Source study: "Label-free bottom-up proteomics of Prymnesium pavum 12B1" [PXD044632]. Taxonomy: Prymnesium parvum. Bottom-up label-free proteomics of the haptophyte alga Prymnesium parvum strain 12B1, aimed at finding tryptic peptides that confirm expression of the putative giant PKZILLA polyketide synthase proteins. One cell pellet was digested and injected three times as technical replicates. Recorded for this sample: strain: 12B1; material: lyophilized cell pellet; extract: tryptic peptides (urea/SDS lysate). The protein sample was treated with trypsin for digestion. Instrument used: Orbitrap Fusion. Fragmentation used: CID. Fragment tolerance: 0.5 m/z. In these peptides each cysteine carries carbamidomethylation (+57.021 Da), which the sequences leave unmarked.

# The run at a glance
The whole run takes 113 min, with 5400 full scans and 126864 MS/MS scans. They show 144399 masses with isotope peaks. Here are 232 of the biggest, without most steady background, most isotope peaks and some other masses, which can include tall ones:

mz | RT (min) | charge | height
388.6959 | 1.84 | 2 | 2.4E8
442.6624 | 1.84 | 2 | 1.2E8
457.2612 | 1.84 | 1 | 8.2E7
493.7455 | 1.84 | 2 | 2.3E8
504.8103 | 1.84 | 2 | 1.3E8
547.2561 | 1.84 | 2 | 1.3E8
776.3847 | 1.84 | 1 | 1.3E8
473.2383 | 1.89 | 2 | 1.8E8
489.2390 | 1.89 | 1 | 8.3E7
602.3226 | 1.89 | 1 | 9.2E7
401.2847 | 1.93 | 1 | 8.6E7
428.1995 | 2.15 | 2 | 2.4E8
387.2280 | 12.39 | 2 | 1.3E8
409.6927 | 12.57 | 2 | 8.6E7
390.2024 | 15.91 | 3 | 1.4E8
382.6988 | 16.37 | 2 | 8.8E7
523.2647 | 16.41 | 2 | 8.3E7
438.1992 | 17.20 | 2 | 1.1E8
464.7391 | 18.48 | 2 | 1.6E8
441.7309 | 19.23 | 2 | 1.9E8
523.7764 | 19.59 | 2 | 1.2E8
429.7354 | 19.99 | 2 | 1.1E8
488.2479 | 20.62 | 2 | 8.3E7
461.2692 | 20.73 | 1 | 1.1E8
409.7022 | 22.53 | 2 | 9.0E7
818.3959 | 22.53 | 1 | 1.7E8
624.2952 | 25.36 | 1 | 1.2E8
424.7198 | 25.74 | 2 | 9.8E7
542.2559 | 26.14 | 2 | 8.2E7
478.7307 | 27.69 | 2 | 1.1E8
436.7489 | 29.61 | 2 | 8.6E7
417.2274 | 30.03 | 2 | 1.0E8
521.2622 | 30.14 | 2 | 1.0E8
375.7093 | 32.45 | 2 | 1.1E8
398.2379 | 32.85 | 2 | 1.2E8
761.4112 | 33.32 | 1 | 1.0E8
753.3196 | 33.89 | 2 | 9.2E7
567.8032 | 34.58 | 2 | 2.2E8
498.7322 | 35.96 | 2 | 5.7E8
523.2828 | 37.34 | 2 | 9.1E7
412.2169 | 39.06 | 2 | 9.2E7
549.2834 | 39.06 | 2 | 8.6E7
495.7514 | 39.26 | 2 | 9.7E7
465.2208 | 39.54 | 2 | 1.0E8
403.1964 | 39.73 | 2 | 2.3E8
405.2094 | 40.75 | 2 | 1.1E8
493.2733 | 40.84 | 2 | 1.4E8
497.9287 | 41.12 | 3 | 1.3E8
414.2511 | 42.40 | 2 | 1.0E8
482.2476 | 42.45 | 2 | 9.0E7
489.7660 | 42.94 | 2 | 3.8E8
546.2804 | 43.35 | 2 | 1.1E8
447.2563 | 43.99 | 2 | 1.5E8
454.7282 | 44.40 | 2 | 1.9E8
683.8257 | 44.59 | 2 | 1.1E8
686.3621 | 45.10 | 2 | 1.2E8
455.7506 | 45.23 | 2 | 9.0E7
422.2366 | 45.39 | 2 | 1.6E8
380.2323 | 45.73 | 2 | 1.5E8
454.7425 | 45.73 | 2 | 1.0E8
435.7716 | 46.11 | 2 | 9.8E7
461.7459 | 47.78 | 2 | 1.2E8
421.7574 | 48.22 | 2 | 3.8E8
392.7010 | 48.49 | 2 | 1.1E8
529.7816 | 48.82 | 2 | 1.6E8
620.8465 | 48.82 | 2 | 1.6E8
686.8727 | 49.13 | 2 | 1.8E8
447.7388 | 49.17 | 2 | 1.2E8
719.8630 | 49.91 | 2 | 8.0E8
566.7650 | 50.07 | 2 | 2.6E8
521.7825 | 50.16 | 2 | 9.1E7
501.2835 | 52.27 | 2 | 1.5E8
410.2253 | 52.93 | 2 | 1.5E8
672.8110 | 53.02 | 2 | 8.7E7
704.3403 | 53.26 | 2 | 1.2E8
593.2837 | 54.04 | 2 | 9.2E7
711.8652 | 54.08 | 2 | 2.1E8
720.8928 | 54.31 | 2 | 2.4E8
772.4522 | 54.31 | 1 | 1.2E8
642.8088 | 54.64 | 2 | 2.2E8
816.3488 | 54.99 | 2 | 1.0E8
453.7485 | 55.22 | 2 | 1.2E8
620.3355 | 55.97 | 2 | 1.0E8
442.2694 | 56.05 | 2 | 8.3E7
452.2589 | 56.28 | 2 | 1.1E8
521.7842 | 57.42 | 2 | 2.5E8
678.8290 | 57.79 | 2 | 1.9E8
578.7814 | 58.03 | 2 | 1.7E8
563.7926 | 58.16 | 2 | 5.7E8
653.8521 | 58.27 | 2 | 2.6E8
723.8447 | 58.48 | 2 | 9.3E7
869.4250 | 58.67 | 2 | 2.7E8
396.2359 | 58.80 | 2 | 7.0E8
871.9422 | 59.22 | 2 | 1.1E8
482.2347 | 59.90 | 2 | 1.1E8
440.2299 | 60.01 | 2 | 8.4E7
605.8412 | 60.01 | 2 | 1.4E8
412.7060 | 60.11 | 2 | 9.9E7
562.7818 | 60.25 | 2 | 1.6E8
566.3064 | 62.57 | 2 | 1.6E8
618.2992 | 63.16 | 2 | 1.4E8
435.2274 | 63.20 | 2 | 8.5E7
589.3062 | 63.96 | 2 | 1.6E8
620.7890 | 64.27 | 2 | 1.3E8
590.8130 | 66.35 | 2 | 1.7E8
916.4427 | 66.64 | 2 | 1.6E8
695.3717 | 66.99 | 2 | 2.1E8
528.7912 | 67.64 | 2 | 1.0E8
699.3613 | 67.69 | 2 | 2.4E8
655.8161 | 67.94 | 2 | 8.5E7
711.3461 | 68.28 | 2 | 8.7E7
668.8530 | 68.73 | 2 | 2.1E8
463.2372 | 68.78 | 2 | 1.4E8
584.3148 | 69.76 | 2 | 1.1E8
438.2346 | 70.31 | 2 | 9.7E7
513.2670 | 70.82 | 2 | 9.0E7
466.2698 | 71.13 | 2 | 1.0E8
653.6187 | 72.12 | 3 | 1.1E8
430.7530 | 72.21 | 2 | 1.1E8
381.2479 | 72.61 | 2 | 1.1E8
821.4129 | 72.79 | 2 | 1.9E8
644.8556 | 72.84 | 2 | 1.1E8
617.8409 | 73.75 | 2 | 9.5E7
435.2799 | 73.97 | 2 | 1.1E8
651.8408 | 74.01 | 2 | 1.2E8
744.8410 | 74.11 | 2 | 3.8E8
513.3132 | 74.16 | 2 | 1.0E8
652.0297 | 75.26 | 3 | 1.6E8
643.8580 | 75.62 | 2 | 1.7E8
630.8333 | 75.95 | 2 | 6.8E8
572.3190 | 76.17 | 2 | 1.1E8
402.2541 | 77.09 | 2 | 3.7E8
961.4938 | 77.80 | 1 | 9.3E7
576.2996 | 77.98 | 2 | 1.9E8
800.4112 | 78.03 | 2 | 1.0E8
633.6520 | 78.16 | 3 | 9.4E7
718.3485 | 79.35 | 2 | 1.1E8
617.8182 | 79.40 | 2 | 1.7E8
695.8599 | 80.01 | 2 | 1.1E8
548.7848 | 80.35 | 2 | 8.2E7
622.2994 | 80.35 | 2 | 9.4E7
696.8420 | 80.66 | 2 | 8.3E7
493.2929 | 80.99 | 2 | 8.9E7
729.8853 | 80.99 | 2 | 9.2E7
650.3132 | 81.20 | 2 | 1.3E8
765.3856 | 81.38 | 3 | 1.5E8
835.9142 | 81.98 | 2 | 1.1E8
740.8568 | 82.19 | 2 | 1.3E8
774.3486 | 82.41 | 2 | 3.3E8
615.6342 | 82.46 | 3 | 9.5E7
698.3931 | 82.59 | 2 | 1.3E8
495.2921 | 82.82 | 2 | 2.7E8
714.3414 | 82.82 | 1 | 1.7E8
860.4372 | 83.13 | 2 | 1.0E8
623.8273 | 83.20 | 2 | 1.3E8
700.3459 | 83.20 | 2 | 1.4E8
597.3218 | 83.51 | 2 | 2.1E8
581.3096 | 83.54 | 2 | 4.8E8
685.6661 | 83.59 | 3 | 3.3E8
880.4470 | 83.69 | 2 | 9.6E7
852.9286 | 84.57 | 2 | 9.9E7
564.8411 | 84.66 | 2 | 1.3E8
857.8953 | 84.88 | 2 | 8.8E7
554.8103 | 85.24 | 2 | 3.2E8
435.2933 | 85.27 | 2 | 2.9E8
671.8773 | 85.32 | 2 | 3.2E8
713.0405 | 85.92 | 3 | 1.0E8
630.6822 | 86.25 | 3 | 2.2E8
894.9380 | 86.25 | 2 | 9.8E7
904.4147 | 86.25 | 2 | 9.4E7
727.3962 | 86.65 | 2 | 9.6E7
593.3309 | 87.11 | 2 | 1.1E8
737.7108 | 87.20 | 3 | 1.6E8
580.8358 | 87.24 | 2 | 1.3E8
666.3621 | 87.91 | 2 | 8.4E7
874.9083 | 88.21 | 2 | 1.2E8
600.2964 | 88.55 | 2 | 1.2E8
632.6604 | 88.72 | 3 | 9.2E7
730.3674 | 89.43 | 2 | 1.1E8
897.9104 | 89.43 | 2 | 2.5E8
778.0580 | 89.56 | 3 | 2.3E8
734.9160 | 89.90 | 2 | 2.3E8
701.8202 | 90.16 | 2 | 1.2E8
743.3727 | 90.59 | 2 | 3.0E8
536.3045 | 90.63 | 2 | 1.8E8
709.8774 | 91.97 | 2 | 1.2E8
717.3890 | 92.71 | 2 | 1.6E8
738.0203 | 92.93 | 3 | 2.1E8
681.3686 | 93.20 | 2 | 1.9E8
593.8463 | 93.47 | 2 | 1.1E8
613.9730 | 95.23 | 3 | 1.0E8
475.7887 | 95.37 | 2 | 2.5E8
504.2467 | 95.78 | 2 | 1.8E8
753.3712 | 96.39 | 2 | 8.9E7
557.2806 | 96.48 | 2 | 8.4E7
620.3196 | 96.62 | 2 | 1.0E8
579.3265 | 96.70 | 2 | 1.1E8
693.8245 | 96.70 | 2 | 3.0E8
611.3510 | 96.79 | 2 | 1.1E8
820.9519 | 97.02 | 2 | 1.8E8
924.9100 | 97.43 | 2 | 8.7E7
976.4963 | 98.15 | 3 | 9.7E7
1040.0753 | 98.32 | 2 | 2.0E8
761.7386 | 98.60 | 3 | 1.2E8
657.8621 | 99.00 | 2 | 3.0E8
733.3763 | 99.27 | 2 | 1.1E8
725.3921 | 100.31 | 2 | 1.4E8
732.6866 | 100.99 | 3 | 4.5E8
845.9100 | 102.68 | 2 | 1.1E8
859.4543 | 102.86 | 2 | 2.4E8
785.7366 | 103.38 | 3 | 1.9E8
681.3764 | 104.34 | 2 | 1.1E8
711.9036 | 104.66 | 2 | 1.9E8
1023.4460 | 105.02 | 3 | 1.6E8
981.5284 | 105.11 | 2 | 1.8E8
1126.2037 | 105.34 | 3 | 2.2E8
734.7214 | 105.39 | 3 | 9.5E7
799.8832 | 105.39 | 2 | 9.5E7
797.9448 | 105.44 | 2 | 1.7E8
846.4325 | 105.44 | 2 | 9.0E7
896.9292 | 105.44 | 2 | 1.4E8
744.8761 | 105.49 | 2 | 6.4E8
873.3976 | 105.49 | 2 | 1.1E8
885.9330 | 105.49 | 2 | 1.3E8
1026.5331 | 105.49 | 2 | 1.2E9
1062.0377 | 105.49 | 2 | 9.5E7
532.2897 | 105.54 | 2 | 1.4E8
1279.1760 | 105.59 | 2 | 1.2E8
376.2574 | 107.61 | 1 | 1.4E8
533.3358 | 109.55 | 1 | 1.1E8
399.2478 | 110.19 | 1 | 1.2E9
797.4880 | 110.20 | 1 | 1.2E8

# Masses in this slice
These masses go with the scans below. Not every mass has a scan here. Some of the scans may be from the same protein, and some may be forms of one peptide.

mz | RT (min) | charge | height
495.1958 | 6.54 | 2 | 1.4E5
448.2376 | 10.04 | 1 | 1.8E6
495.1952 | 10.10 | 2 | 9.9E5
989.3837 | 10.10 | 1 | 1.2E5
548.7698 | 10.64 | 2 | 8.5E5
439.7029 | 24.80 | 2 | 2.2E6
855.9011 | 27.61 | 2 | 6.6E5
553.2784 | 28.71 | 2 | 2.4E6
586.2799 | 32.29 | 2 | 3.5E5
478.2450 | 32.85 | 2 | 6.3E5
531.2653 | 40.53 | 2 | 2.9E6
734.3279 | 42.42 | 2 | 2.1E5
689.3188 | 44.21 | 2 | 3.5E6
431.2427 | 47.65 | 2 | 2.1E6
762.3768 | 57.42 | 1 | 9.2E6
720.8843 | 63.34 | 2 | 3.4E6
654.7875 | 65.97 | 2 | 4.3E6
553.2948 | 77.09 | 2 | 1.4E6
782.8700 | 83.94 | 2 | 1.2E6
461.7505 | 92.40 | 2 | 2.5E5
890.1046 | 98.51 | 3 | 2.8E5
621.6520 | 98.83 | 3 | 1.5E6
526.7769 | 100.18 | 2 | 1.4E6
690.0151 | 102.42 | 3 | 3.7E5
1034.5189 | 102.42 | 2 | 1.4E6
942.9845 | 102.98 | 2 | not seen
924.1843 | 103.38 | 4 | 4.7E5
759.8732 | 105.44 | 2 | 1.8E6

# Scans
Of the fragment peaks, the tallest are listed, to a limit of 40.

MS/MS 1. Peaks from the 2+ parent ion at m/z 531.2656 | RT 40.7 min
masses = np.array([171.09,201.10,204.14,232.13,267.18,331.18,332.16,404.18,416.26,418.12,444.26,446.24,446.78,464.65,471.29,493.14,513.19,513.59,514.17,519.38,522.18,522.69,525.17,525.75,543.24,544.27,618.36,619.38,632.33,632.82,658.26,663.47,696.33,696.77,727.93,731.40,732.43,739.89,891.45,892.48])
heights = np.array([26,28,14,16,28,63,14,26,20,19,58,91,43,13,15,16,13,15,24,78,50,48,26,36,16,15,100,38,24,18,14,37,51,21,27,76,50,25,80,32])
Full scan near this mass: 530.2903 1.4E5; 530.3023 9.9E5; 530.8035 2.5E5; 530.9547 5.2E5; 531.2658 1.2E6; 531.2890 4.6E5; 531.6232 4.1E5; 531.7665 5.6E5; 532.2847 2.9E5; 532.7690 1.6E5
Candidate sequences:
#1 VACLVDEAGK [very high]
Source protein: Alkyl hydroperoxide reductase subunit C/ Thiol specific antioxidant domain-containing protein (AB1Y20_014076, A0AB34IIB0)
Peak assignments: b2 = 171.09 | y2 = 204.14 | b3 = 331.18 | y4 = 404.18 | a4 = 416.26 | b4 = 444.26 | y8 2+ = 446.24 | y5 = 519.38 | parent-H2O 2+ = 522.18 | b5 = 543.24 | y6 = 618.36 | y6 isotope = 619.38 | b6 = 658.26 | y7 = 731.40 | y8 = 891.45 | y8 isotope = 892.48

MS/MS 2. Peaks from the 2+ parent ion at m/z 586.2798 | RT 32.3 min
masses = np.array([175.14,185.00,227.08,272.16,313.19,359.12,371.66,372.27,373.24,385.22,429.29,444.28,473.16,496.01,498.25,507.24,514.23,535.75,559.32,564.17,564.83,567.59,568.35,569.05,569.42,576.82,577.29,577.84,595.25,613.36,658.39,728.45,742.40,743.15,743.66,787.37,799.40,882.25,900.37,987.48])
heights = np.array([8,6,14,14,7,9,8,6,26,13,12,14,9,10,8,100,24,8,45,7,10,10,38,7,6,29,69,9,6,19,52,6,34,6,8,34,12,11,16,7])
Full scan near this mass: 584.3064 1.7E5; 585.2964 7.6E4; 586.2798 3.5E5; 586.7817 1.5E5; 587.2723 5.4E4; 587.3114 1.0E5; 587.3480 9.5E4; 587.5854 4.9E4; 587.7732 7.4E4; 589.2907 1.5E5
Candidate sequences:
#1 TGPEEVDATPR [very high]
Source protein: Palmitoyltransferase (AB1Y20_018432, A0AB34JS77)
Peak assignments: y1 = 175.14 | y2 = 272.16 | y3 = 373.24 | b4 = 385.22 | y4 = 444.28 | y9-H2O 2+ = 498.25 | y9 2+ = 507.24 | b5 = 514.23 | y10 2+ = 535.75 | y5 = 559.32 | parent-H2O 2+ = 577.29 | b6-H2O = 595.25 | b6 = 613.36 | y6 = 658.39 | b7 = 728.45 | y7 = 787.37 | b8 = 799.40 | b9 = 900.37

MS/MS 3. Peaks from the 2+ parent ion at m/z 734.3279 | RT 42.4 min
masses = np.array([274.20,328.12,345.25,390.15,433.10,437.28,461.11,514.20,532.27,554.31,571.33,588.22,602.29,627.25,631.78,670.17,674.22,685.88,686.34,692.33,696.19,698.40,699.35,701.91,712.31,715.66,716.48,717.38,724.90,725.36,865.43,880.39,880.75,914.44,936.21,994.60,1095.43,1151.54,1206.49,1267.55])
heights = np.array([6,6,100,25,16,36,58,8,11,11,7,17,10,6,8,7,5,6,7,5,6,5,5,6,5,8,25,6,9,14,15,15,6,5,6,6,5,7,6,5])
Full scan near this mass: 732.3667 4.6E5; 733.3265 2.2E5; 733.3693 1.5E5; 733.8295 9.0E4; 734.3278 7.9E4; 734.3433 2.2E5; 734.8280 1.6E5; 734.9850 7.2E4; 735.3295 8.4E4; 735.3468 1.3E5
Candidate sequences:
#1 LSGDTNPTQYEDK [high]
Source protein: Plastid lipid-associated protein/fibrillin conserved domain-containing protein (AB1Y20_017313, A0AB34JK46)
Peak assignments: a4 = 345.25 | y4 = 554.31 | b6-NH3 = 571.33 | b6 = 588.22 | parent-H2O 2+ = 725.36 | y7 = 880.39 | b9 = 914.44 | y8 = 994.60 | y9 = 1095.43 | b11 = 1206.49 | y11 = 1267.55

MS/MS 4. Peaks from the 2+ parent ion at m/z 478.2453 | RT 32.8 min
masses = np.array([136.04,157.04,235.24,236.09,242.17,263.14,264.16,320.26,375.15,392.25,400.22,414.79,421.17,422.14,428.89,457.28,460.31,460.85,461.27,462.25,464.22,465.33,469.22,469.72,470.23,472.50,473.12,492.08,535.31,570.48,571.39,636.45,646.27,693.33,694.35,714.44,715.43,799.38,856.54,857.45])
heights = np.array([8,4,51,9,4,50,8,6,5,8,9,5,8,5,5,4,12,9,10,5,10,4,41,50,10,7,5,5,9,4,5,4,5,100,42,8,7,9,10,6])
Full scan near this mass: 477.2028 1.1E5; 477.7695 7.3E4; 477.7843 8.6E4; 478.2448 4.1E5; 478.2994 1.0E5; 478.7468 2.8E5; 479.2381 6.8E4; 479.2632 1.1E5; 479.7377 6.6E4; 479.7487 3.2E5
Candidate sequences:
#1 VYGTAPYGK [very high]
Source protein: Cupin type-1 domain-containing protein (AB1Y20_016033, A0AB34K2E6)
Peak assignments: imm Y = 136.04 | a2 = 235.24 | b2 = 263.14 | b3 = 320.26 | b4 = 421.17 | y8 2+ = 428.89 | y4 = 464.22 | y4 isotope = 465.33 | parent-H2O 2+ = 469.72 | y5 = 535.31 | b6-H2O = 571.39 | y6 = 636.45 | y7 = 693.33 | y7 isotope = 694.35 | y8 = 856.54 | y8 isotope = 857.45

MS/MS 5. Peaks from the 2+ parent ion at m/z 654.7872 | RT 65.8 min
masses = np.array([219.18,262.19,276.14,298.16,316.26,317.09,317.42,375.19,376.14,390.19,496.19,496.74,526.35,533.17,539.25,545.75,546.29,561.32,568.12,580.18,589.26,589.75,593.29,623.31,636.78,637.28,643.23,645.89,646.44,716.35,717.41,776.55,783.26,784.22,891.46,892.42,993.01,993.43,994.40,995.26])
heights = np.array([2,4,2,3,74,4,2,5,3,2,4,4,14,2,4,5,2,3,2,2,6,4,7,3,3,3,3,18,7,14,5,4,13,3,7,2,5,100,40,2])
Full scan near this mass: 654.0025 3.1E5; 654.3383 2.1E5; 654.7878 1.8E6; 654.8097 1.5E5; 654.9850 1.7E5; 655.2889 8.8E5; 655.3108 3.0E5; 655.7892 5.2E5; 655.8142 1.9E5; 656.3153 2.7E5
Candidate sequences:
#1 KCSCSCPLPSL [very high]
Source protein: ShKT domain-containing protein (AB1Y20_022874, A0AB34JDC8)
Peak assignments: y2 = 219.18 | y3-H2O = 298.16 | y3 = 316.26 | y5 = 526.35 | b5 = 623.31 | parent-H2O 2+ = 645.89 | b6 = 783.26 | b6 isotope = 784.22 | b8 = 993.43 | b8 isotope = 994.40

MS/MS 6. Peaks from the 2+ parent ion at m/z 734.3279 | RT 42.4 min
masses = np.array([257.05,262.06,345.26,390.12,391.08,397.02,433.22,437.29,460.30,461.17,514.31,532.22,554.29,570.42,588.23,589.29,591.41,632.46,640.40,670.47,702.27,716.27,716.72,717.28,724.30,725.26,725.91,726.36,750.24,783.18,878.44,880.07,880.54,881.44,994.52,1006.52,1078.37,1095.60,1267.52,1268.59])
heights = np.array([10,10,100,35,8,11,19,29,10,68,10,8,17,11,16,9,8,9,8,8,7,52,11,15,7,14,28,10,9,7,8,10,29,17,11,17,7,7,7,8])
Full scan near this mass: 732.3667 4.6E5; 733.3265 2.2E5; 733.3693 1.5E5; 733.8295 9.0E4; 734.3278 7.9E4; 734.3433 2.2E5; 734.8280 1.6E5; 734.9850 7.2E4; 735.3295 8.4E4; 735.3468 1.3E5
Same precursor as scan 3 and at about the same time. Shared peaks include that scan's b6, y4, y7, y8, y9 and y11.
Candidate sequences:
#1 LSGDTNPTQYEDK [very high]
Source protein: Plastid lipid-associated protein/fibrillin conserved domain-containing protein (AB1Y20_017313, A0AB34JK46)
Peak assignments: y2 = 262.06 | a4 = 345.26 | y4 = 554.29 | b6-H2O = 570.42 | b6 = 588.23 | parent-H2O 2+ = 725.26 | y6 = 783.18 | y7 = 880.54 | y7 isotope = 881.44 | y8 = 994.52 | y9-NH3 = 1078.37 | y9 = 1095.60 | y11 = 1267.52

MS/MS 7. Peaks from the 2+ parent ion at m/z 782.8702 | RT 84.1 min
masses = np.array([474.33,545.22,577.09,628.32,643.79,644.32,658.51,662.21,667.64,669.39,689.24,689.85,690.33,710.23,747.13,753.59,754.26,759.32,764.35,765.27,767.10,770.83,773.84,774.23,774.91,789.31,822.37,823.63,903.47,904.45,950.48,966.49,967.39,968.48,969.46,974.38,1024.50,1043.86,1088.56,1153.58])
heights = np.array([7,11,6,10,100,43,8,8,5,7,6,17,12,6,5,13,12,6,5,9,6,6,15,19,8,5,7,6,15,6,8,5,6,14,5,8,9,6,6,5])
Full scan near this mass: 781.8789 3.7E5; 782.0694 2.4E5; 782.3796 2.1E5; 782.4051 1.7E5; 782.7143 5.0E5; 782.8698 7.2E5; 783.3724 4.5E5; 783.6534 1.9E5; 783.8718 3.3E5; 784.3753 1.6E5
Candidate sequences:
#1 YDPTNANMLAEVAR [very high]
Source protein: Uncharacterized protein (AB1Y20_020150, A0AB34JSS1)
Peak assignments: y4 = 474.33 | y5 = 545.22 | y12 2+ = 643.79 | y6 = 658.51 | b6 = 662.21 | b7-NH3 = 759.32 | parent-H2O 2+ = 773.84 | y7 = 789.31 | y8 = 903.47 | y8 isotope = 904.45 | y9 = 974.38 | y10 = 1088.56

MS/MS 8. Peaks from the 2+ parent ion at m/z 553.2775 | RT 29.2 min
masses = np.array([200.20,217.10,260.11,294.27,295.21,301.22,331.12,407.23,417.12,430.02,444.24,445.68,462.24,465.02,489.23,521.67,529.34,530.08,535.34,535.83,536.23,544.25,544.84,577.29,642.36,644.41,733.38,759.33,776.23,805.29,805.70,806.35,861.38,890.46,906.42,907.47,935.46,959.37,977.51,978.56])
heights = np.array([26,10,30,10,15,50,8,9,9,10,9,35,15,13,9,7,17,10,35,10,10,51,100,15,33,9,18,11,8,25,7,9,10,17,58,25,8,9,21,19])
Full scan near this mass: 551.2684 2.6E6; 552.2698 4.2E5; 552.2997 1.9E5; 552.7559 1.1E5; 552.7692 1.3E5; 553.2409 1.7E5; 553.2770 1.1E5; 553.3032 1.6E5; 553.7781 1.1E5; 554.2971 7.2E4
Candidate sequences:
#1 AKFDDVEPGK [very high]
Source protein: Cupin type-1 domain-containing protein (AB1Y20_016033, A0AB34K2E6)
Peak assignments: b2 = 200.20 | y3 = 301.22 | b4-H2O = 444.24 | b4 = 462.24 | y5 = 529.34 | parent-H2O 2+ = 544.25 | b5 = 577.29 | y6 = 644.41 | y7 = 759.33 | b7 = 805.29 | y8 = 906.42 | y8 isotope = 907.47 | b9 = 959.37

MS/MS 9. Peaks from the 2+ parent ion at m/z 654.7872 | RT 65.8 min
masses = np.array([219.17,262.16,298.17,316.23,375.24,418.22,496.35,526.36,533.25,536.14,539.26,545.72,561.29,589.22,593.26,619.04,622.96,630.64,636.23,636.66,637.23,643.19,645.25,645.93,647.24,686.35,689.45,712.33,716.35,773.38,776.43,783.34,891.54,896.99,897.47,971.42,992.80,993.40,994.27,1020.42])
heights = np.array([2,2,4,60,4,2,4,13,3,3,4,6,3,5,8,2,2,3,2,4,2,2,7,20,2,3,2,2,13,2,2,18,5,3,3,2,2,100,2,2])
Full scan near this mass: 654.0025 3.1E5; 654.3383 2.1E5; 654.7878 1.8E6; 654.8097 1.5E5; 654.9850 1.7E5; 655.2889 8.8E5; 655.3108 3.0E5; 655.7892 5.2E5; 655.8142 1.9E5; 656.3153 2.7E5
Same precursor as scan 5 and at about the same time. Recurring here: scan 5's b6, b8, y2, y3 and y5.
Candidate sequences:
#1 KCSCSCPLPSL [very high]
Source protein: ShKT domain-containing protein (AB1Y20_022874, A0AB34JDC8)
Peak assignments: y2 = 219.17 | y3-H2O = 298.17 | y3 = 316.23 | y5 = 526.36 | b4 = 536.14 | parent-H2O 2+ = 645.93 | y6 = 686.35 | y7 = 773.38 | b6 = 783.34 | b8 = 993.40 | b8 isotope = 994.27 | y9 = 1020.42

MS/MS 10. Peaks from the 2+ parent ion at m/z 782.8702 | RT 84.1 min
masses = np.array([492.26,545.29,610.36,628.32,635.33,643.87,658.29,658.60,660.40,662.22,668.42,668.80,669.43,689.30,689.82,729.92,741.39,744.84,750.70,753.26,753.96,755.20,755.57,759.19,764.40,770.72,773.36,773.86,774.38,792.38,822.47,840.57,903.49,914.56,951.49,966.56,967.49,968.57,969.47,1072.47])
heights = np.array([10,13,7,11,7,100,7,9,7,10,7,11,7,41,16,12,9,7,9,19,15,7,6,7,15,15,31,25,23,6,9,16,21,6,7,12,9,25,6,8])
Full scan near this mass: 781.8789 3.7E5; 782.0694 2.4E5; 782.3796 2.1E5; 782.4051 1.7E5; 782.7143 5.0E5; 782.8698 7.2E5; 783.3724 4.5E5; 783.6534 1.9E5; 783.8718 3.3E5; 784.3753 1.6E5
The same precursor as scan 7 and at about the same time. The peaks in common include scan 7's b6, y5, y6, y8 and y12 2+.
Candidate sequences:
#1 YDPTNANMLAEVAR [high]
Source protein: Uncharacterized protein (AB1Y20_020150, A0AB34JSS1)
Peak assignments: y5 = 545.29 | y12 2+ = 643.87 | y6 = 658.60 | b6 = 662.22 | b7-NH3 = 759.19 | parent-H2O 2+ = 773.86 | y8 = 903.49

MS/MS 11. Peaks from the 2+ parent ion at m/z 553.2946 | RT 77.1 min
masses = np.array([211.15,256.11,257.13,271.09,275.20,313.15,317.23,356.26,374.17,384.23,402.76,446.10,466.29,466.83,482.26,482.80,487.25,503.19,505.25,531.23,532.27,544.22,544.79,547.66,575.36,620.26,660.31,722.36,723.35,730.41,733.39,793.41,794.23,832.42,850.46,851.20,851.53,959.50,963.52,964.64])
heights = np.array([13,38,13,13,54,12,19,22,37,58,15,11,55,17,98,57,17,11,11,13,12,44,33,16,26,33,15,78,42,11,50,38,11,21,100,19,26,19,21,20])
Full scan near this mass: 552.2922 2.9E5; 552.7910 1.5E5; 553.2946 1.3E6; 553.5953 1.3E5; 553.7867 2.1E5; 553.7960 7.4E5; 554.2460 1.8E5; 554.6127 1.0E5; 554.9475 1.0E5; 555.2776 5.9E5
Candidate sequences:
#1 AALGAFEEGLK [very high]
Source protein: Uncharacterized protein (AB1Y20_020150, A0AB34JSS1)
Peak assignments: b3 = 256.11 | b4 = 313.15 | y3 = 317.23 | a5 = 356.26 | b5 = 384.23 | y9 2+ = 482.26 | b6 = 531.23 | parent-H2O 2+ = 544.22 | y5 = 575.36 | b7 = 660.31 | y6 = 722.36 | y6 isotope = 723.35 | y7 = 793.41 | y7 isotope = 794.23 | y8-H2O = 832.42 | y8 = 850.46 | b10 = 959.50 | y9 = 963.52

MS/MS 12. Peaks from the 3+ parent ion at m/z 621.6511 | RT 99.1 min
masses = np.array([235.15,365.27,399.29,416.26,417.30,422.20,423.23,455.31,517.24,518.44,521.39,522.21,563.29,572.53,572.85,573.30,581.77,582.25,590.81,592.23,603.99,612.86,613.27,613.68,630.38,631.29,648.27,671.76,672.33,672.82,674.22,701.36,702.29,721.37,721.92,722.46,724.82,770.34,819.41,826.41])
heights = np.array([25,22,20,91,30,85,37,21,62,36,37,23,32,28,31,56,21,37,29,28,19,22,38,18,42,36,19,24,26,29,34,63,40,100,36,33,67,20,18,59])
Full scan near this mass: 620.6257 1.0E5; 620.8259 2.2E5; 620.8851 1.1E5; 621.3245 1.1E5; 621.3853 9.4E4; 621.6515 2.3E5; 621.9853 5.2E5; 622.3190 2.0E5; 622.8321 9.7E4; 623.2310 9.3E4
Candidate sequences:
#1 SFAAAAEDAAASVALTPTAK [high]
Source protein: Uncharacterized protein (AB1Y20_011224, A0AB34IM99)
Peak assignments: b2 = 235.15 | y4-NH3 = 399.29 | y4 = 416.26 | y4 isotope = 417.30 | y5 = 517.24 | b13-H2O 2+ = 572.85 | b13 2+ = 582.25 | y6 = 630.38 | b7 = 648.27 | y14 2+ = 672.82 | b15 2+ = 674.22 | y7 = 701.36 | b16 2+ = 724.82 | y17-H2O 2+ = 770.34

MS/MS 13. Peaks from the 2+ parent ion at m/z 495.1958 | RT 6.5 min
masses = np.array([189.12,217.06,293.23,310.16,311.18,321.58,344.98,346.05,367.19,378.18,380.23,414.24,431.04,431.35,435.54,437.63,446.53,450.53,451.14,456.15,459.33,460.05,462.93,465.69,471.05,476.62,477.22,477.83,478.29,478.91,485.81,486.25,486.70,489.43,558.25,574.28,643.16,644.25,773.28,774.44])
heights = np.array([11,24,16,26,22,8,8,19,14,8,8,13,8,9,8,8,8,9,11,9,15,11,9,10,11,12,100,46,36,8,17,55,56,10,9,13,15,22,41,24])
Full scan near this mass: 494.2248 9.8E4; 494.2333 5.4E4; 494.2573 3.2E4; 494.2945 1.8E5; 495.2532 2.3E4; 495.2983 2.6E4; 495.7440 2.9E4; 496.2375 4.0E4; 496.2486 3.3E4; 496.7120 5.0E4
Candidate sequences:
#1 TDESSCYK [high]
Source protein: ShKT domain-containing protein (AB1Y20_022874, A0AB34JDC8)
Peak assignments: a2 = 189.12 | b2 = 217.06 | y2 = 310.16 | b3 = 346.05 | parent-H2O 2+ = 486.25 | y5 = 644.25 | y6 = 773.28 | y6 isotope = 774.44

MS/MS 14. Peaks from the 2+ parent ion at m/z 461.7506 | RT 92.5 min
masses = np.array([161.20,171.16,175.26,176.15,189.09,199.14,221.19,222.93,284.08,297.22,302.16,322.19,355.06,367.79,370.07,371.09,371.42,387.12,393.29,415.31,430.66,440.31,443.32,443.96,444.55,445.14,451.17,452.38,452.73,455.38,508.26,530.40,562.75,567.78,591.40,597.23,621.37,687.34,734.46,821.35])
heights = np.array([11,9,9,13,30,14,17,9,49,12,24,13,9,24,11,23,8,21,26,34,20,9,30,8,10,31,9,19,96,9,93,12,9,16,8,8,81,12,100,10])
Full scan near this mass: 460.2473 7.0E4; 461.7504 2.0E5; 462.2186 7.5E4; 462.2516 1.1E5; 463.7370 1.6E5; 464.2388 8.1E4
Candidate sequences:
#1 TSLLDAFR [very high]
Source protein: Translation initiation factor IF-2, mitochondrial (AB1Y20_019663, A0AB34JRR8)
Peak assignments: a2 = 161.20 | b2-H2O = 171.16 | y1 = 175.26 | b2 = 189.09 | b3 = 302.16 | y2 = 322.19 | y6 2+ = 367.79 | y3 = 393.29 | b4 = 415.31 | parent-H2O 2+ = 452.73 | y4 = 508.26 | b5 = 530.40 | y5 = 621.37 | y6 = 734.46 | y7 = 821.35

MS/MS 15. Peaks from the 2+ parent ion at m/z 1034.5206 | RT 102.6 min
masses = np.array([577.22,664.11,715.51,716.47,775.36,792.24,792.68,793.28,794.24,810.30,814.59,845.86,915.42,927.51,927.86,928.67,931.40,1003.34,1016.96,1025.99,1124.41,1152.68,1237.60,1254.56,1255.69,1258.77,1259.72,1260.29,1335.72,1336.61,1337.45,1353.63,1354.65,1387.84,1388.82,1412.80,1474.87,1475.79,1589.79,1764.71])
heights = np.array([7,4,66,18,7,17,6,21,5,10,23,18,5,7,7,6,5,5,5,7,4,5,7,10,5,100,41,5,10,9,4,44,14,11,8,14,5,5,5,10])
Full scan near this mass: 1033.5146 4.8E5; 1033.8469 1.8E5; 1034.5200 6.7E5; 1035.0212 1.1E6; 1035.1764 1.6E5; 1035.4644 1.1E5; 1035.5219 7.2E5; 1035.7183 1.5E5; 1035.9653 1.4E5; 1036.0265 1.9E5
Candidate sequences:
#1 MGYAGNSEPSFIVPTVIGTK [high]
Source protein: Actin-related protein 3 (AB1Y20_006633, A0AB34IYB2)
Peak assignments: b6-NH3 = 577.22 | y7 = 715.51 | y7 isotope = 716.47 | b8-H2O = 792.24 | b8-NH3 = 793.28 | b8-NH3 isotope = 794.24 | b8 = 810.30 | y8 = 814.59 | y9 = 927.51 | b11-NH3 = 1124.41 | b12-NH3 = 1237.60 | b12 = 1254.56 | b12 isotope = 1255.69 | y12 = 1258.77 | y12 isotope = 1259.72 | b13-H2O = 1335.72 | b13 = 1353.63 | b13 isotope = 1354.65 | y13 = 1387.84 | y13 isotope = 1388.82 | y14 = 1474.87 | y14 isotope = 1475.79

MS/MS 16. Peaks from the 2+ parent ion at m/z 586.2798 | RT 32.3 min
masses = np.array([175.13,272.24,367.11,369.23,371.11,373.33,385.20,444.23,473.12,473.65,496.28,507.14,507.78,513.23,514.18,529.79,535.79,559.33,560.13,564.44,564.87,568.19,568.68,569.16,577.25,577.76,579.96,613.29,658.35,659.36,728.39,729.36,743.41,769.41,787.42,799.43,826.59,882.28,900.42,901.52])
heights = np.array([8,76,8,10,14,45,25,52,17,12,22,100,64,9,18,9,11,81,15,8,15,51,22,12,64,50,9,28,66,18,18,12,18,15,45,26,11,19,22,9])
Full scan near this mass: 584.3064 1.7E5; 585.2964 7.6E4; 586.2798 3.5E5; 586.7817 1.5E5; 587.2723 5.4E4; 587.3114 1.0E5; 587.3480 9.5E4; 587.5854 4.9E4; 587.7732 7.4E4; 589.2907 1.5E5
Same precursor as scan 2 and at about the same time. Shared peaks include scan 2's y2, y3, y4, y5, y6, y7, y9 2+ and y10 2+.
Candidate sequences:
#1 TGPEEVDATPR [very high]
Source protein: Palmitoyltransferase (AB1Y20_018432, A0AB34JS77)
Peak assignments: y1 = 175.13 | y2 = 272.24 | b4-H2O = 367.11 | y3 = 373.33 | b4 = 385.20 | y4 = 444.23 | b5-H2O = 496.28 | y9 2+ = 507.14 | b5 = 514.18 | y10 2+ = 535.79 | y5 = 559.33 | parent-H2O 2+ = 577.25 | b6 = 613.29 | y6 = 658.35 | y6 isotope = 659.36 | b7 = 728.39 | y7-H2O = 769.41 | y7 = 787.42 | b8 = 799.43 | b9 = 900.42 | b9 isotope = 901.52

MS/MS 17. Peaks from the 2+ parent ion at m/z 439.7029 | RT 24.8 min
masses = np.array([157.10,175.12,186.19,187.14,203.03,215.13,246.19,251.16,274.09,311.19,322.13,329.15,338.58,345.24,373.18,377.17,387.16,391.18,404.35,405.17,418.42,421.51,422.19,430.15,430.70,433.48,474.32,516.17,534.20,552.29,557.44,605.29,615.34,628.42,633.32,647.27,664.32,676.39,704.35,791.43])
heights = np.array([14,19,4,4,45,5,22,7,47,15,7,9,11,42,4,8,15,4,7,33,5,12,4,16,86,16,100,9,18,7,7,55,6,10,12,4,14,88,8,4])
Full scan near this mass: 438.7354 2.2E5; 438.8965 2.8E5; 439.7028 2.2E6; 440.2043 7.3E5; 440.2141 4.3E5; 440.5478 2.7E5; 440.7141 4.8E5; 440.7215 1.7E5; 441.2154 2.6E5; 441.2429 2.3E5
Candidate sequences:
#1 SDAMEVAR [very high]
Source protein: Actin-related protein 3 (AB1Y20_006633, A0AB34IYB2)
Peak assignments: y1-H2O = 157.10 | y1 or a2 = 175.12 | b2 = 203.03 | y2 = 246.19 | b3 = 274.09 | y6 2+ = 338.58 | y3 = 345.24 | a4 = 377.17 | b4-H2O = 387.16 | b4 = 405.17 | parent-H2O 2+ = 430.70 | y4 = 474.32 | b5-H2O = 516.17 | b5 = 534.20 | y5 = 605.29 | b6-H2O = 615.34 | b6 = 633.32 | y6 = 676.39 | b7 = 704.35 | y7 = 791.43

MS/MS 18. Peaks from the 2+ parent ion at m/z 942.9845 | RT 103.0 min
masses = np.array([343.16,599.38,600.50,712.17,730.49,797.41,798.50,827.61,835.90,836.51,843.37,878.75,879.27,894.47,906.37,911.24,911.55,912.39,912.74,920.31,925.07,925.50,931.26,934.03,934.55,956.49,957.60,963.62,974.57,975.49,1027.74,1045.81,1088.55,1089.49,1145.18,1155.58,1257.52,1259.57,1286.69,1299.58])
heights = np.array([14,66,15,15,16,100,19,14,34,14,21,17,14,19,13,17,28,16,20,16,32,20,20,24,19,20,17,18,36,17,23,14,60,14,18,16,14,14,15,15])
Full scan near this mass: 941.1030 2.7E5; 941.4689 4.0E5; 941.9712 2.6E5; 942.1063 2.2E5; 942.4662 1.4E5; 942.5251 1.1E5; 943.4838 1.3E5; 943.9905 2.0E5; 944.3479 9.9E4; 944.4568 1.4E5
Candidate sequences:
#1 TLVSSLEMLNPTPEPTR [high]
Source protein: Plastid lipid-associated protein/fibrillin conserved domain-containing protein (AB1Y20_017313, A0AB34JK46)
Peak assignments: y5 = 599.38 | y5 isotope = 600.50 | b7 = 730.49 | y7 = 797.41 | y7 isotope = 798.50 | y15 2+ = 835.90 | b8-H2O = 843.37 | y8-NH3 = 894.47 | y8 = 911.55 | y8 isotope = 912.39 | parent-H2O 2+ = 934.03 | b9-H2O = 956.49 | b9 = 974.57 | b9 isotope = 975.49 | b10 = 1088.55 | b10 isotope = 1089.49 | y10 = 1155.58 | b12 = 1286.69

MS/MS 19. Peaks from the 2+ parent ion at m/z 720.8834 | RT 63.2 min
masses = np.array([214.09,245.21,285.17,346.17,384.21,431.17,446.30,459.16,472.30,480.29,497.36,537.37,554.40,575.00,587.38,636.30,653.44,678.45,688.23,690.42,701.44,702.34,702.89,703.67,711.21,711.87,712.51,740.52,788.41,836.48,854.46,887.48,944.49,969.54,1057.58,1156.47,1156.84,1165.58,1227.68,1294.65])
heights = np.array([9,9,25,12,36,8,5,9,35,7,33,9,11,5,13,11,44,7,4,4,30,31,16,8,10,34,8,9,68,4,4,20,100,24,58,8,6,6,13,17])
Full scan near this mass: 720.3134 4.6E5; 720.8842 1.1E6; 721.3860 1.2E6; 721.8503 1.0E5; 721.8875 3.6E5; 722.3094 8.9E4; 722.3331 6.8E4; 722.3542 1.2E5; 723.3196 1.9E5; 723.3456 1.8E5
Candidate sequences:
#1 NVAVIGVSNDPVEK [very high]
Source protein: Alkyl hydroperoxide reductase subunit C/ Thiol specific antioxidant domain-containing protein (AB1Y20_014076, A0AB34IIB0)
Peak assignments: b2 = 214.09 | b3 = 285.17 | b4 = 384.21 | y4 = 472.30 | b5-NH3 = 480.29 | b5 = 497.36 | b6-NH3 = 537.37 | b6 = 554.40 | y5 = 587.38 | b7 = 653.44 | y6 = 701.44 | parent-H2O 2+ = 711.87 | b8 = 740.52 | y7 = 788.41 | b9-H2O = 836.48 | b9 = 854.46 | y8 = 887.48 | y9 = 944.49 | b10 = 969.54 | y10 = 1057.58 | y11 = 1156.47 | b12 = 1165.58 | y12 = 1227.68 | b13 = 1294.65

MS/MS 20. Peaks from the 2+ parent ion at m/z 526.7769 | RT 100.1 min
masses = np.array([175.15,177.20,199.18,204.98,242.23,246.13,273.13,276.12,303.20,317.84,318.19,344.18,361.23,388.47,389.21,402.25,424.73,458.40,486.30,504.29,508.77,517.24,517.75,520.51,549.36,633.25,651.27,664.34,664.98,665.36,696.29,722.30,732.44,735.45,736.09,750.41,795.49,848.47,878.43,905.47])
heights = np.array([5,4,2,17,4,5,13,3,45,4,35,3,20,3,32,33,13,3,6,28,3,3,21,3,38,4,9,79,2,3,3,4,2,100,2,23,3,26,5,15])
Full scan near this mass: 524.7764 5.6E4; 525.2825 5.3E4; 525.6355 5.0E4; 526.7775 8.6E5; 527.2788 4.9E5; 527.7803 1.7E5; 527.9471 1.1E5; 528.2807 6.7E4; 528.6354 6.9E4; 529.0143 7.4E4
Candidate sequences:
#1 FGLADFVGAR [very high]
Source protein: Uncharacterized protein (AB1Y20_011224, A0AB34IM99)
Peak assignments: y1 = 175.15 | a2 = 177.20 | b2 = 204.98 | y2 = 246.13 | y3 = 303.20 | b3 = 318.19 | a4 = 361.23 | b4 = 389.21 | y4 = 402.25 | y8 2+ = 424.73 | b5-H2O = 486.30 | b5 = 504.29 | parent-H2O 2+ = 517.75 | y5 = 549.36 | b6-H2O = 633.25 | b6 = 651.27 | y6 = 664.34 | a7 = 722.30 | b7-H2O = 732.44 | y7 = 735.45 | b7 = 750.41 | y8 = 848.47 | b9 = 878.43 | y9 = 905.47

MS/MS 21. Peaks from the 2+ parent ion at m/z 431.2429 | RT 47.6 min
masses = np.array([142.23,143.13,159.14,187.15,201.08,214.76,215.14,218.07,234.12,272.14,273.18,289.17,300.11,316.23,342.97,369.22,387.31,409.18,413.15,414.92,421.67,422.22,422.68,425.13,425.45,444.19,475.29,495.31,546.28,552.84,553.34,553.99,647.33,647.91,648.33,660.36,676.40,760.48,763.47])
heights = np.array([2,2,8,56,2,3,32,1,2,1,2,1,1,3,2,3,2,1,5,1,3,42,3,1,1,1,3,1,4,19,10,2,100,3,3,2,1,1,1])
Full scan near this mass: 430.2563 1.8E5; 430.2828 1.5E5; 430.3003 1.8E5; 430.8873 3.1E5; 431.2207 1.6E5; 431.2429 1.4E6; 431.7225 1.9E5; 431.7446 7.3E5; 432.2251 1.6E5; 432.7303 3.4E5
Candidate sequences:
#1 TITAWAAK [very high]
Source protein: Enoyl reductase (ER) domain-containing protein (AB1Y20_001102, A0AB34KB08)
Peak assignments: imm W = 159.14 | a2 = 187.15 | b2 = 215.14 | b3 = 316.23 | b4-H2O = 369.22 | b4 = 387.31 | parent-H2O 2+ = 422.22 | y4 = 475.29 | y5 = 546.28 | y6 = 647.33

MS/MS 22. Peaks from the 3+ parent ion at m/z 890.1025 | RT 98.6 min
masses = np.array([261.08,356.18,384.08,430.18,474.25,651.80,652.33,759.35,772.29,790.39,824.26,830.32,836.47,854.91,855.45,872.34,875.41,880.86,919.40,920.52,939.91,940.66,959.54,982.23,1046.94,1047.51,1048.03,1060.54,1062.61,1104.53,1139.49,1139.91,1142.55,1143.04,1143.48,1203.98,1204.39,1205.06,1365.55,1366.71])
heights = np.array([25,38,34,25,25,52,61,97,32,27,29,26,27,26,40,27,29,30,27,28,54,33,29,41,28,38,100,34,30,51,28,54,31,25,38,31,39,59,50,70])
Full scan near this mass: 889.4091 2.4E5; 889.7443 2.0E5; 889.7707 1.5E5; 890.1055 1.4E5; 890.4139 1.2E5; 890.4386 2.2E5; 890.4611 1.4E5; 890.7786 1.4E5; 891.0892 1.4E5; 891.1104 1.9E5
Candidate sequences:
#1 AALGAFEEGLKYDPTNANM[Oxidation]LAEVAR at M+1 [high]
Source protein: Uncharacterized protein (AB1Y20_020150, A0AB34JSS1)
Peak assignments: b5 = 384.08 | y4 = 474.25 | y12 2+ = 652.33 | b16-H2O 2+ = 830.32 | y23-H2O 3+ = 836.47 | y15 2+ = 854.91 | b17 2+ = 875.41 | y8 = 919.40 | y17 2+ = 939.91 | b10 = 959.54 | y10 = 1104.53 | y20 2+ = 1142.55 | b13 = 1365.55

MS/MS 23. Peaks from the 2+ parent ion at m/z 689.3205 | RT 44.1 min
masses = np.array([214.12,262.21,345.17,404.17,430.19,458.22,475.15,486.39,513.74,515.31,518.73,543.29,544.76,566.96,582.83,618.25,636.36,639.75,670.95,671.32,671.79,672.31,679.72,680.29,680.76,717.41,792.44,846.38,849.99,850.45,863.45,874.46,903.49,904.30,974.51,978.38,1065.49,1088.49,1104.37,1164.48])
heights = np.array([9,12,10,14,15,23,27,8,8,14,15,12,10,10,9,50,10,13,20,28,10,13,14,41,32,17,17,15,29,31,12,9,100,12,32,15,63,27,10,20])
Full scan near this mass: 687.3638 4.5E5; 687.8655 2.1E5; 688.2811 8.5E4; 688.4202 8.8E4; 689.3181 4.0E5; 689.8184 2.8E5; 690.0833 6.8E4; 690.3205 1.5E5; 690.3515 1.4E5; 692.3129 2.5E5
Candidate sequences:
#1 AAFNAGENEEAVR [very high]
Source protein: Uncharacterized protein (AB1Y20_020150, A0AB34JSS1)
Peak assignments: a3 = 262.21 | y3 = 345.17 | b4 = 404.17 | b5-NH3 = 458.22 | b5 = 475.15 | b6-NH3 = 515.31 | y10 2+ = 544.76 | y11 2+ = 618.25 | parent-H2O 2+ = 680.29 | y6 = 717.41 | y7 = 846.38 | y8 = 903.49 | y9 = 974.51 | y10 = 1088.49 | b11 = 1104.37

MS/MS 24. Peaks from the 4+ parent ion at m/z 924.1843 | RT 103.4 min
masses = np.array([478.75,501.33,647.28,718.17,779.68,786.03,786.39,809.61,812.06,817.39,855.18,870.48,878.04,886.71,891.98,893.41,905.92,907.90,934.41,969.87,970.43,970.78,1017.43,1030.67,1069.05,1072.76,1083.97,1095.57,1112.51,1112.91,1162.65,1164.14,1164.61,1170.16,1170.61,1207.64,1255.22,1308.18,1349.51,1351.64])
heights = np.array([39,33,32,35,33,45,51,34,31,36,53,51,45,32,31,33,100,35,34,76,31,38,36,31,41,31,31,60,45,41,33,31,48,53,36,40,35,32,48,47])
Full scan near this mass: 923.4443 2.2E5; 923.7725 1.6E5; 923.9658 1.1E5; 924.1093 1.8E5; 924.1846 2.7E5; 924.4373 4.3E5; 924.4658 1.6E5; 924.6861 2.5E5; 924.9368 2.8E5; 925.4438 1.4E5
Candidate sequences: no peptide assigned

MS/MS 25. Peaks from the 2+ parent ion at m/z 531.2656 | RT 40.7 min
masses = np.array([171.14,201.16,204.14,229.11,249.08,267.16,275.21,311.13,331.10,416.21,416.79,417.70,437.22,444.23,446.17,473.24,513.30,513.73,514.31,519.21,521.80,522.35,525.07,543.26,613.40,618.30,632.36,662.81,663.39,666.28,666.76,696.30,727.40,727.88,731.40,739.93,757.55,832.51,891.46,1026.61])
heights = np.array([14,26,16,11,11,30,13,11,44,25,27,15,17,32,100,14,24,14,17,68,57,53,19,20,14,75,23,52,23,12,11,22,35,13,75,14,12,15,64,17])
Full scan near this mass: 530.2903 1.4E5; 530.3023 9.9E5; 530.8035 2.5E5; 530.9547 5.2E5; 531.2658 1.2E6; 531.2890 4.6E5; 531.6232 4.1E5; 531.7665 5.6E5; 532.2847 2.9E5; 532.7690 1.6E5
The same precursor as scan 1 and at about the same time. The peaks in common include that scan's b4, b5, y2, y5, y6, y7, y8 and y8 2+.
Candidate sequences:
#1 VACLVDEAGK [very high]
Source protein: Alkyl hydroperoxide reductase subunit C/ Thiol specific antioxidant domain-containing protein (AB1Y20_014076, A0AB34IIB0)
Peak assignments: b2 = 171.14 | y2 = 204.14 | y3 = 275.21 | b3 = 331.10 | a4 = 416.21 | y8-H2O 2+ = 437.22 | b4 = 444.23 | y8 2+ = 446.17 | y5 = 519.21 | parent-H2O 2+ = 521.80 | b5 = 543.26 | y6 = 618.30 | y7 = 731.40 | y8 = 891.46

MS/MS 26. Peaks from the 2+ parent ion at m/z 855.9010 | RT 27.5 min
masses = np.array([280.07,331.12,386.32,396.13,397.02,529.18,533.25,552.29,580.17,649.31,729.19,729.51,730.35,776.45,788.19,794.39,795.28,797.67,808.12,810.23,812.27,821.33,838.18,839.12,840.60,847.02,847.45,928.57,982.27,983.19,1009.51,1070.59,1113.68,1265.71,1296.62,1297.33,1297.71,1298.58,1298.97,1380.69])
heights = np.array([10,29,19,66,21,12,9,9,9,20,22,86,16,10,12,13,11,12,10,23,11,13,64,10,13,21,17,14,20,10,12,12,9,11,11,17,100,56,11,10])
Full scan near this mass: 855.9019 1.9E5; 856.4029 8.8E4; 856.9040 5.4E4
Candidate sequences:
#1 GGGGGGAPSGGAAQPVSDPSK [high]
Source protein: Uncharacterized protein (AB1Y20_011224, A0AB34IM99)
Peak assignments: y3 = 331.12 | b7-H2O = 396.13 | b7-H2O isotope = 397.02 | y5 = 533.25 | b9-H2O = 580.17 | y14 2+ = 649.31 | y7 = 729.51 | y7 isotope = 730.35 | parent-H2O 2+ = 847.02 | y9 = 928.57 | b14 = 982.27 | b14 isotope = 983.19 | y12 = 1113.68 | b17 = 1265.71 | y14 = 1297.71 | y14 isotope = 1298.58 | b18 = 1380.69

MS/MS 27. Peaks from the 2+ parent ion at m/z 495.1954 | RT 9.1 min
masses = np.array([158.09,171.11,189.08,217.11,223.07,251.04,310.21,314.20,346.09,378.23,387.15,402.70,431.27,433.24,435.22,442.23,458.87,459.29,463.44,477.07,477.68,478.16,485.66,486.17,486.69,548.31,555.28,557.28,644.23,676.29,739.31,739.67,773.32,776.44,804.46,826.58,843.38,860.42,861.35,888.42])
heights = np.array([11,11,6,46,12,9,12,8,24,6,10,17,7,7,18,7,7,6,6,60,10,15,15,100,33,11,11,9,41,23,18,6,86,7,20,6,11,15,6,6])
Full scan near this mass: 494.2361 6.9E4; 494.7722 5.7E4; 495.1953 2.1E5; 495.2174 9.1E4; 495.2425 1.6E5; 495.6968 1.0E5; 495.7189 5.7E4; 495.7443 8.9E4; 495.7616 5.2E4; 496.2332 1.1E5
Same precursor as scan 13, but 3 min later. The peaks in common include scan 13's b2, b3, y2, y5 and y6.
Candidate sequences:
#1 TDESSCYK [very high]
Source protein: ShKT domain-containing protein (AB1Y20_022874, A0AB34JDC8)
Peak assignments: a2 = 189.08 | b2 = 217.11 | y2 = 310.21 | b3 = 346.09 | y6-H2O 2+ = 378.23 | y6 2+ = 387.15 | b4 = 433.24 | parent-H2O 2+ = 486.17 | y4 = 557.28 | y5 = 644.23 | y6 = 773.32 | b7 = 843.38 | y7 = 888.42

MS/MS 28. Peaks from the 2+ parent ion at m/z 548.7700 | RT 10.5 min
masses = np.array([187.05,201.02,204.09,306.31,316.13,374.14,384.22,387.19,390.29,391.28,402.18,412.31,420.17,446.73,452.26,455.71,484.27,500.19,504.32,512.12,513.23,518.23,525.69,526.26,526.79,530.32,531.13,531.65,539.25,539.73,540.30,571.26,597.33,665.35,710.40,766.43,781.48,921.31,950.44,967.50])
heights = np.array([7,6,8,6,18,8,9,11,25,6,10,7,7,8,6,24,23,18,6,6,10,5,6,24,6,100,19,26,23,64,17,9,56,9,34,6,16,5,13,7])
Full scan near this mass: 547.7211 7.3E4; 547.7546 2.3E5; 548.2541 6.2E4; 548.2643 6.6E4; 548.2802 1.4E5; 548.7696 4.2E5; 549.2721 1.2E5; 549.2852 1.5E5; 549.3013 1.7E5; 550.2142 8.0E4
Candidate sequences:
#1 ADEALANGAHK [very high]
Source protein: Enoyl reductase (ER) domain-containing protein (AB1Y20_001102, A0AB34KB08)
Peak assignments: b2 = 187.05 | b3 = 316.13 | b4 = 387.19 | y4 = 412.31 | y9-H2O 2+ = 446.73 | y9 2+ = 455.71 | b5 = 500.19 | y10-H2O 2+ = 504.32 | y10 2+ = 513.23 | y5 = 526.26 | parent-H2O 2+ = 539.73 | b6 = 571.26 | y6 = 597.33 | y7 = 710.40 | y8 = 781.48 | b10 = 950.44

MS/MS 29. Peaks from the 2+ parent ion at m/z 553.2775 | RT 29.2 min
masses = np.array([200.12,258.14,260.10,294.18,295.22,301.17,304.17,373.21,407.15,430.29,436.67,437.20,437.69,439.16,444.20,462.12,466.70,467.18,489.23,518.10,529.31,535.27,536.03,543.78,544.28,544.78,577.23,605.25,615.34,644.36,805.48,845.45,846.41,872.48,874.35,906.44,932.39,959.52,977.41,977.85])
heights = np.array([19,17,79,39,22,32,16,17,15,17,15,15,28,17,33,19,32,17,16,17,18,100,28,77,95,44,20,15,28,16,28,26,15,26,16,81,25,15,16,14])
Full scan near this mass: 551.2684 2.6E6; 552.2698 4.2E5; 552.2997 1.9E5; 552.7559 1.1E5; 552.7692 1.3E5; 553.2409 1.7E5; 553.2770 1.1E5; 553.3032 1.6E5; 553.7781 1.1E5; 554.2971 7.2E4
Same precursor as scan 8 and at about the same time. The peaks in common include that scan's b4, b5, b7, b9, y3, y5, y6 and y8.
Candidate sequences:
#1 AKFDDVEPGK [very high]
Source protein: Cupin type-1 domain-containing protein (AB1Y20_016033, A0AB34K2E6)
Peak assignments: b2 = 200.12 | y3 = 301.17 | y4 = 430.29 | b4-H2O = 444.20 | b4 = 462.12 | y5 = 529.31 | parent-H2O 2+ = 544.28 | b5 = 577.23 | y6 = 644.36 | b7 = 805.48 | y8 = 906.44 | b9 = 959.52

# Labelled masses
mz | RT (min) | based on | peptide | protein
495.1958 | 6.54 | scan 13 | TDESSCYK | ShKT domain-containing protein (A0AB34JDC8)
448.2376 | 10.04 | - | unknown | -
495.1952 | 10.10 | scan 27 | TDESSCYK | ShKT domain-containing protein (A0AB34JDC8)
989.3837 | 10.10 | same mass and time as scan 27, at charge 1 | TDESSCYK | ShKT domain-containing protein (A0AB34JDC8)
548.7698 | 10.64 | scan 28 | ADEALANGAHK | Enoyl reductase (ER) domain-containing protein (A0AB34KB08)
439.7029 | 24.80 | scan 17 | SDAMEVAR | Actin-related protein 3 (A0AB34IYB2)
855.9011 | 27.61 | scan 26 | GGGGGGAPSGGAAQPVSDPSK | Uncharacterized protein (A0AB34IM99)
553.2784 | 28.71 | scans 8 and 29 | AKFDDVEPGK | Cupin type-1 domain-containing protein (A0AB34K2E6)
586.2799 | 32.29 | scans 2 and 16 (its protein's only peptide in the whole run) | TGPEEVDATPR | Palmitoyltransferase (A0AB34JS77) (rests on one peptide)
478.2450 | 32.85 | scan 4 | VYGTAPYGK | Cupin type-1 domain-containing protein (A0AB34K2E6)
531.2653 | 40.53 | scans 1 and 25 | VACLVDEAGK | Alkyl hydroperoxide reductase subunit C/ Thiol specific antioxidant domain-containing protein (A0AB34IIB0)
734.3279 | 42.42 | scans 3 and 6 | LSGDTNPTQYEDK | Plastid lipid-associated protein/fibrillin conserved domain-containing protein (A0AB34JK46)
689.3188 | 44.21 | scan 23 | AAFNAGENEEAVR | Uncharacterized protein (A0AB34JSS1)
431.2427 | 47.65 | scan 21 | TITAWAAK | Enoyl reductase (ER) domain-containing protein (A0AB34KB08)
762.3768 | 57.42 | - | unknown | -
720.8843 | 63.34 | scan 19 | NVAVIGVSNDPVEK | Alkyl hydroperoxide reductase subunit C/ Thiol specific antioxidant domain-containing protein (A0AB34IIB0)
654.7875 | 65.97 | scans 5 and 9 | KCSCSCPLPSL | ShKT domain-containing protein (A0AB34JDC8)
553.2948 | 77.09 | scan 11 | AALGAFEEGLK | Uncharacterized protein (A0AB34JSS1)
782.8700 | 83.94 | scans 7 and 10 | YDPTNANMLAEVAR | Uncharacterized protein (A0AB34JSS1)
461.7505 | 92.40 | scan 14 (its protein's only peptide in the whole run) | TSLLDAFR | Translation initiation factor IF-2, mitochondrial (A0AB34JRR8) (rests on one peptide)
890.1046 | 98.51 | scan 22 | AALGAFEEGLKYDPTNANM[Oxidation]LAEVAR at M+1 | Uncharacterized protein (A0AB34JSS1)
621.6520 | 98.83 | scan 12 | SFAAAAEDAAASVALTPTAK | Uncharacterized protein (A0AB34IM99)
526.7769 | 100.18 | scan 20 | FGLADFVGAR | Uncharacterized protein (A0AB34IM99)
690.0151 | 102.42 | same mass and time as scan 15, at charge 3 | MGYAGNSEPSFIVPTVIGTK | Actin-related protein 3 (A0AB34IYB2)
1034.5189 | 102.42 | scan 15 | MGYAGNSEPSFIVPTVIGTK | Actin-related protein 3 (A0AB34IYB2)
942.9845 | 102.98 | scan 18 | TLVSSLEMLNPTPEPTR | Plastid lipid-associated protein/fibrillin conserved domain-containing protein (A0AB34JK46)
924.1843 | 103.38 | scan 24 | unknown | -
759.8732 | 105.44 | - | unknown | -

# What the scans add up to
- Scans 1, 19 and 25: 2 peptides of Alkyl hydroperoxide reductase subunit C/ Thiol specific antioxidant domain-containing protein (AB1Y20_014076, A0AB34IIB0). These scans cover residues 40-53 and 93-102 of its 123 residues.
- Scans 3, 6 and 18: 2 peptides of Plastid lipid-associated protein/fibrillin conserved domain-containing protein (AB1Y20_017313, A0AB34JK46). These scans cover residues 109-125 and 317-329 of its 348 residues.
- Scans 4, 8 and 29: 2 peptides of Cupin type-1 domain-containing protein (AB1Y20_016033, A0AB34K2E6). These scans cover residues 88-106 of its 250 residues.
- Scans 5, 9, 13 and 27: 2 peptides of ShKT domain-containing protein (AB1Y20_022874, A0AB34JDC8). These scans cover residues 91-98 and 186-196 of its 196 residues.
- Scans 7, 10, 11, 22 and 23: 4 peptides of Uncharacterized protein (AB1Y20_020150, A0AB34JSS1). These scans cover residues 10-22 and 87-111 of its 361 residues.
- Scans 12, 20 and 26: 3 peptides of Uncharacterized protein (AB1Y20_011224, A0AB34IM99). These scans cover residues 53-72, 82-91 and 125-145 of its 345 residues.
- Scans 15 and 17: 2 peptides of Actin-related protein 3 (AB1Y20_006633, A0AB34IYB2). These scans cover residues 69-88 and 269-276 of its 469 residues.
- Scans 21 and 28: 2 peptides of Enoyl reductase (ER) domain-containing protein (AB1Y20_001102, A0AB34KB08). These scans cover residues 38-45 and 244-254 of its 378 residues.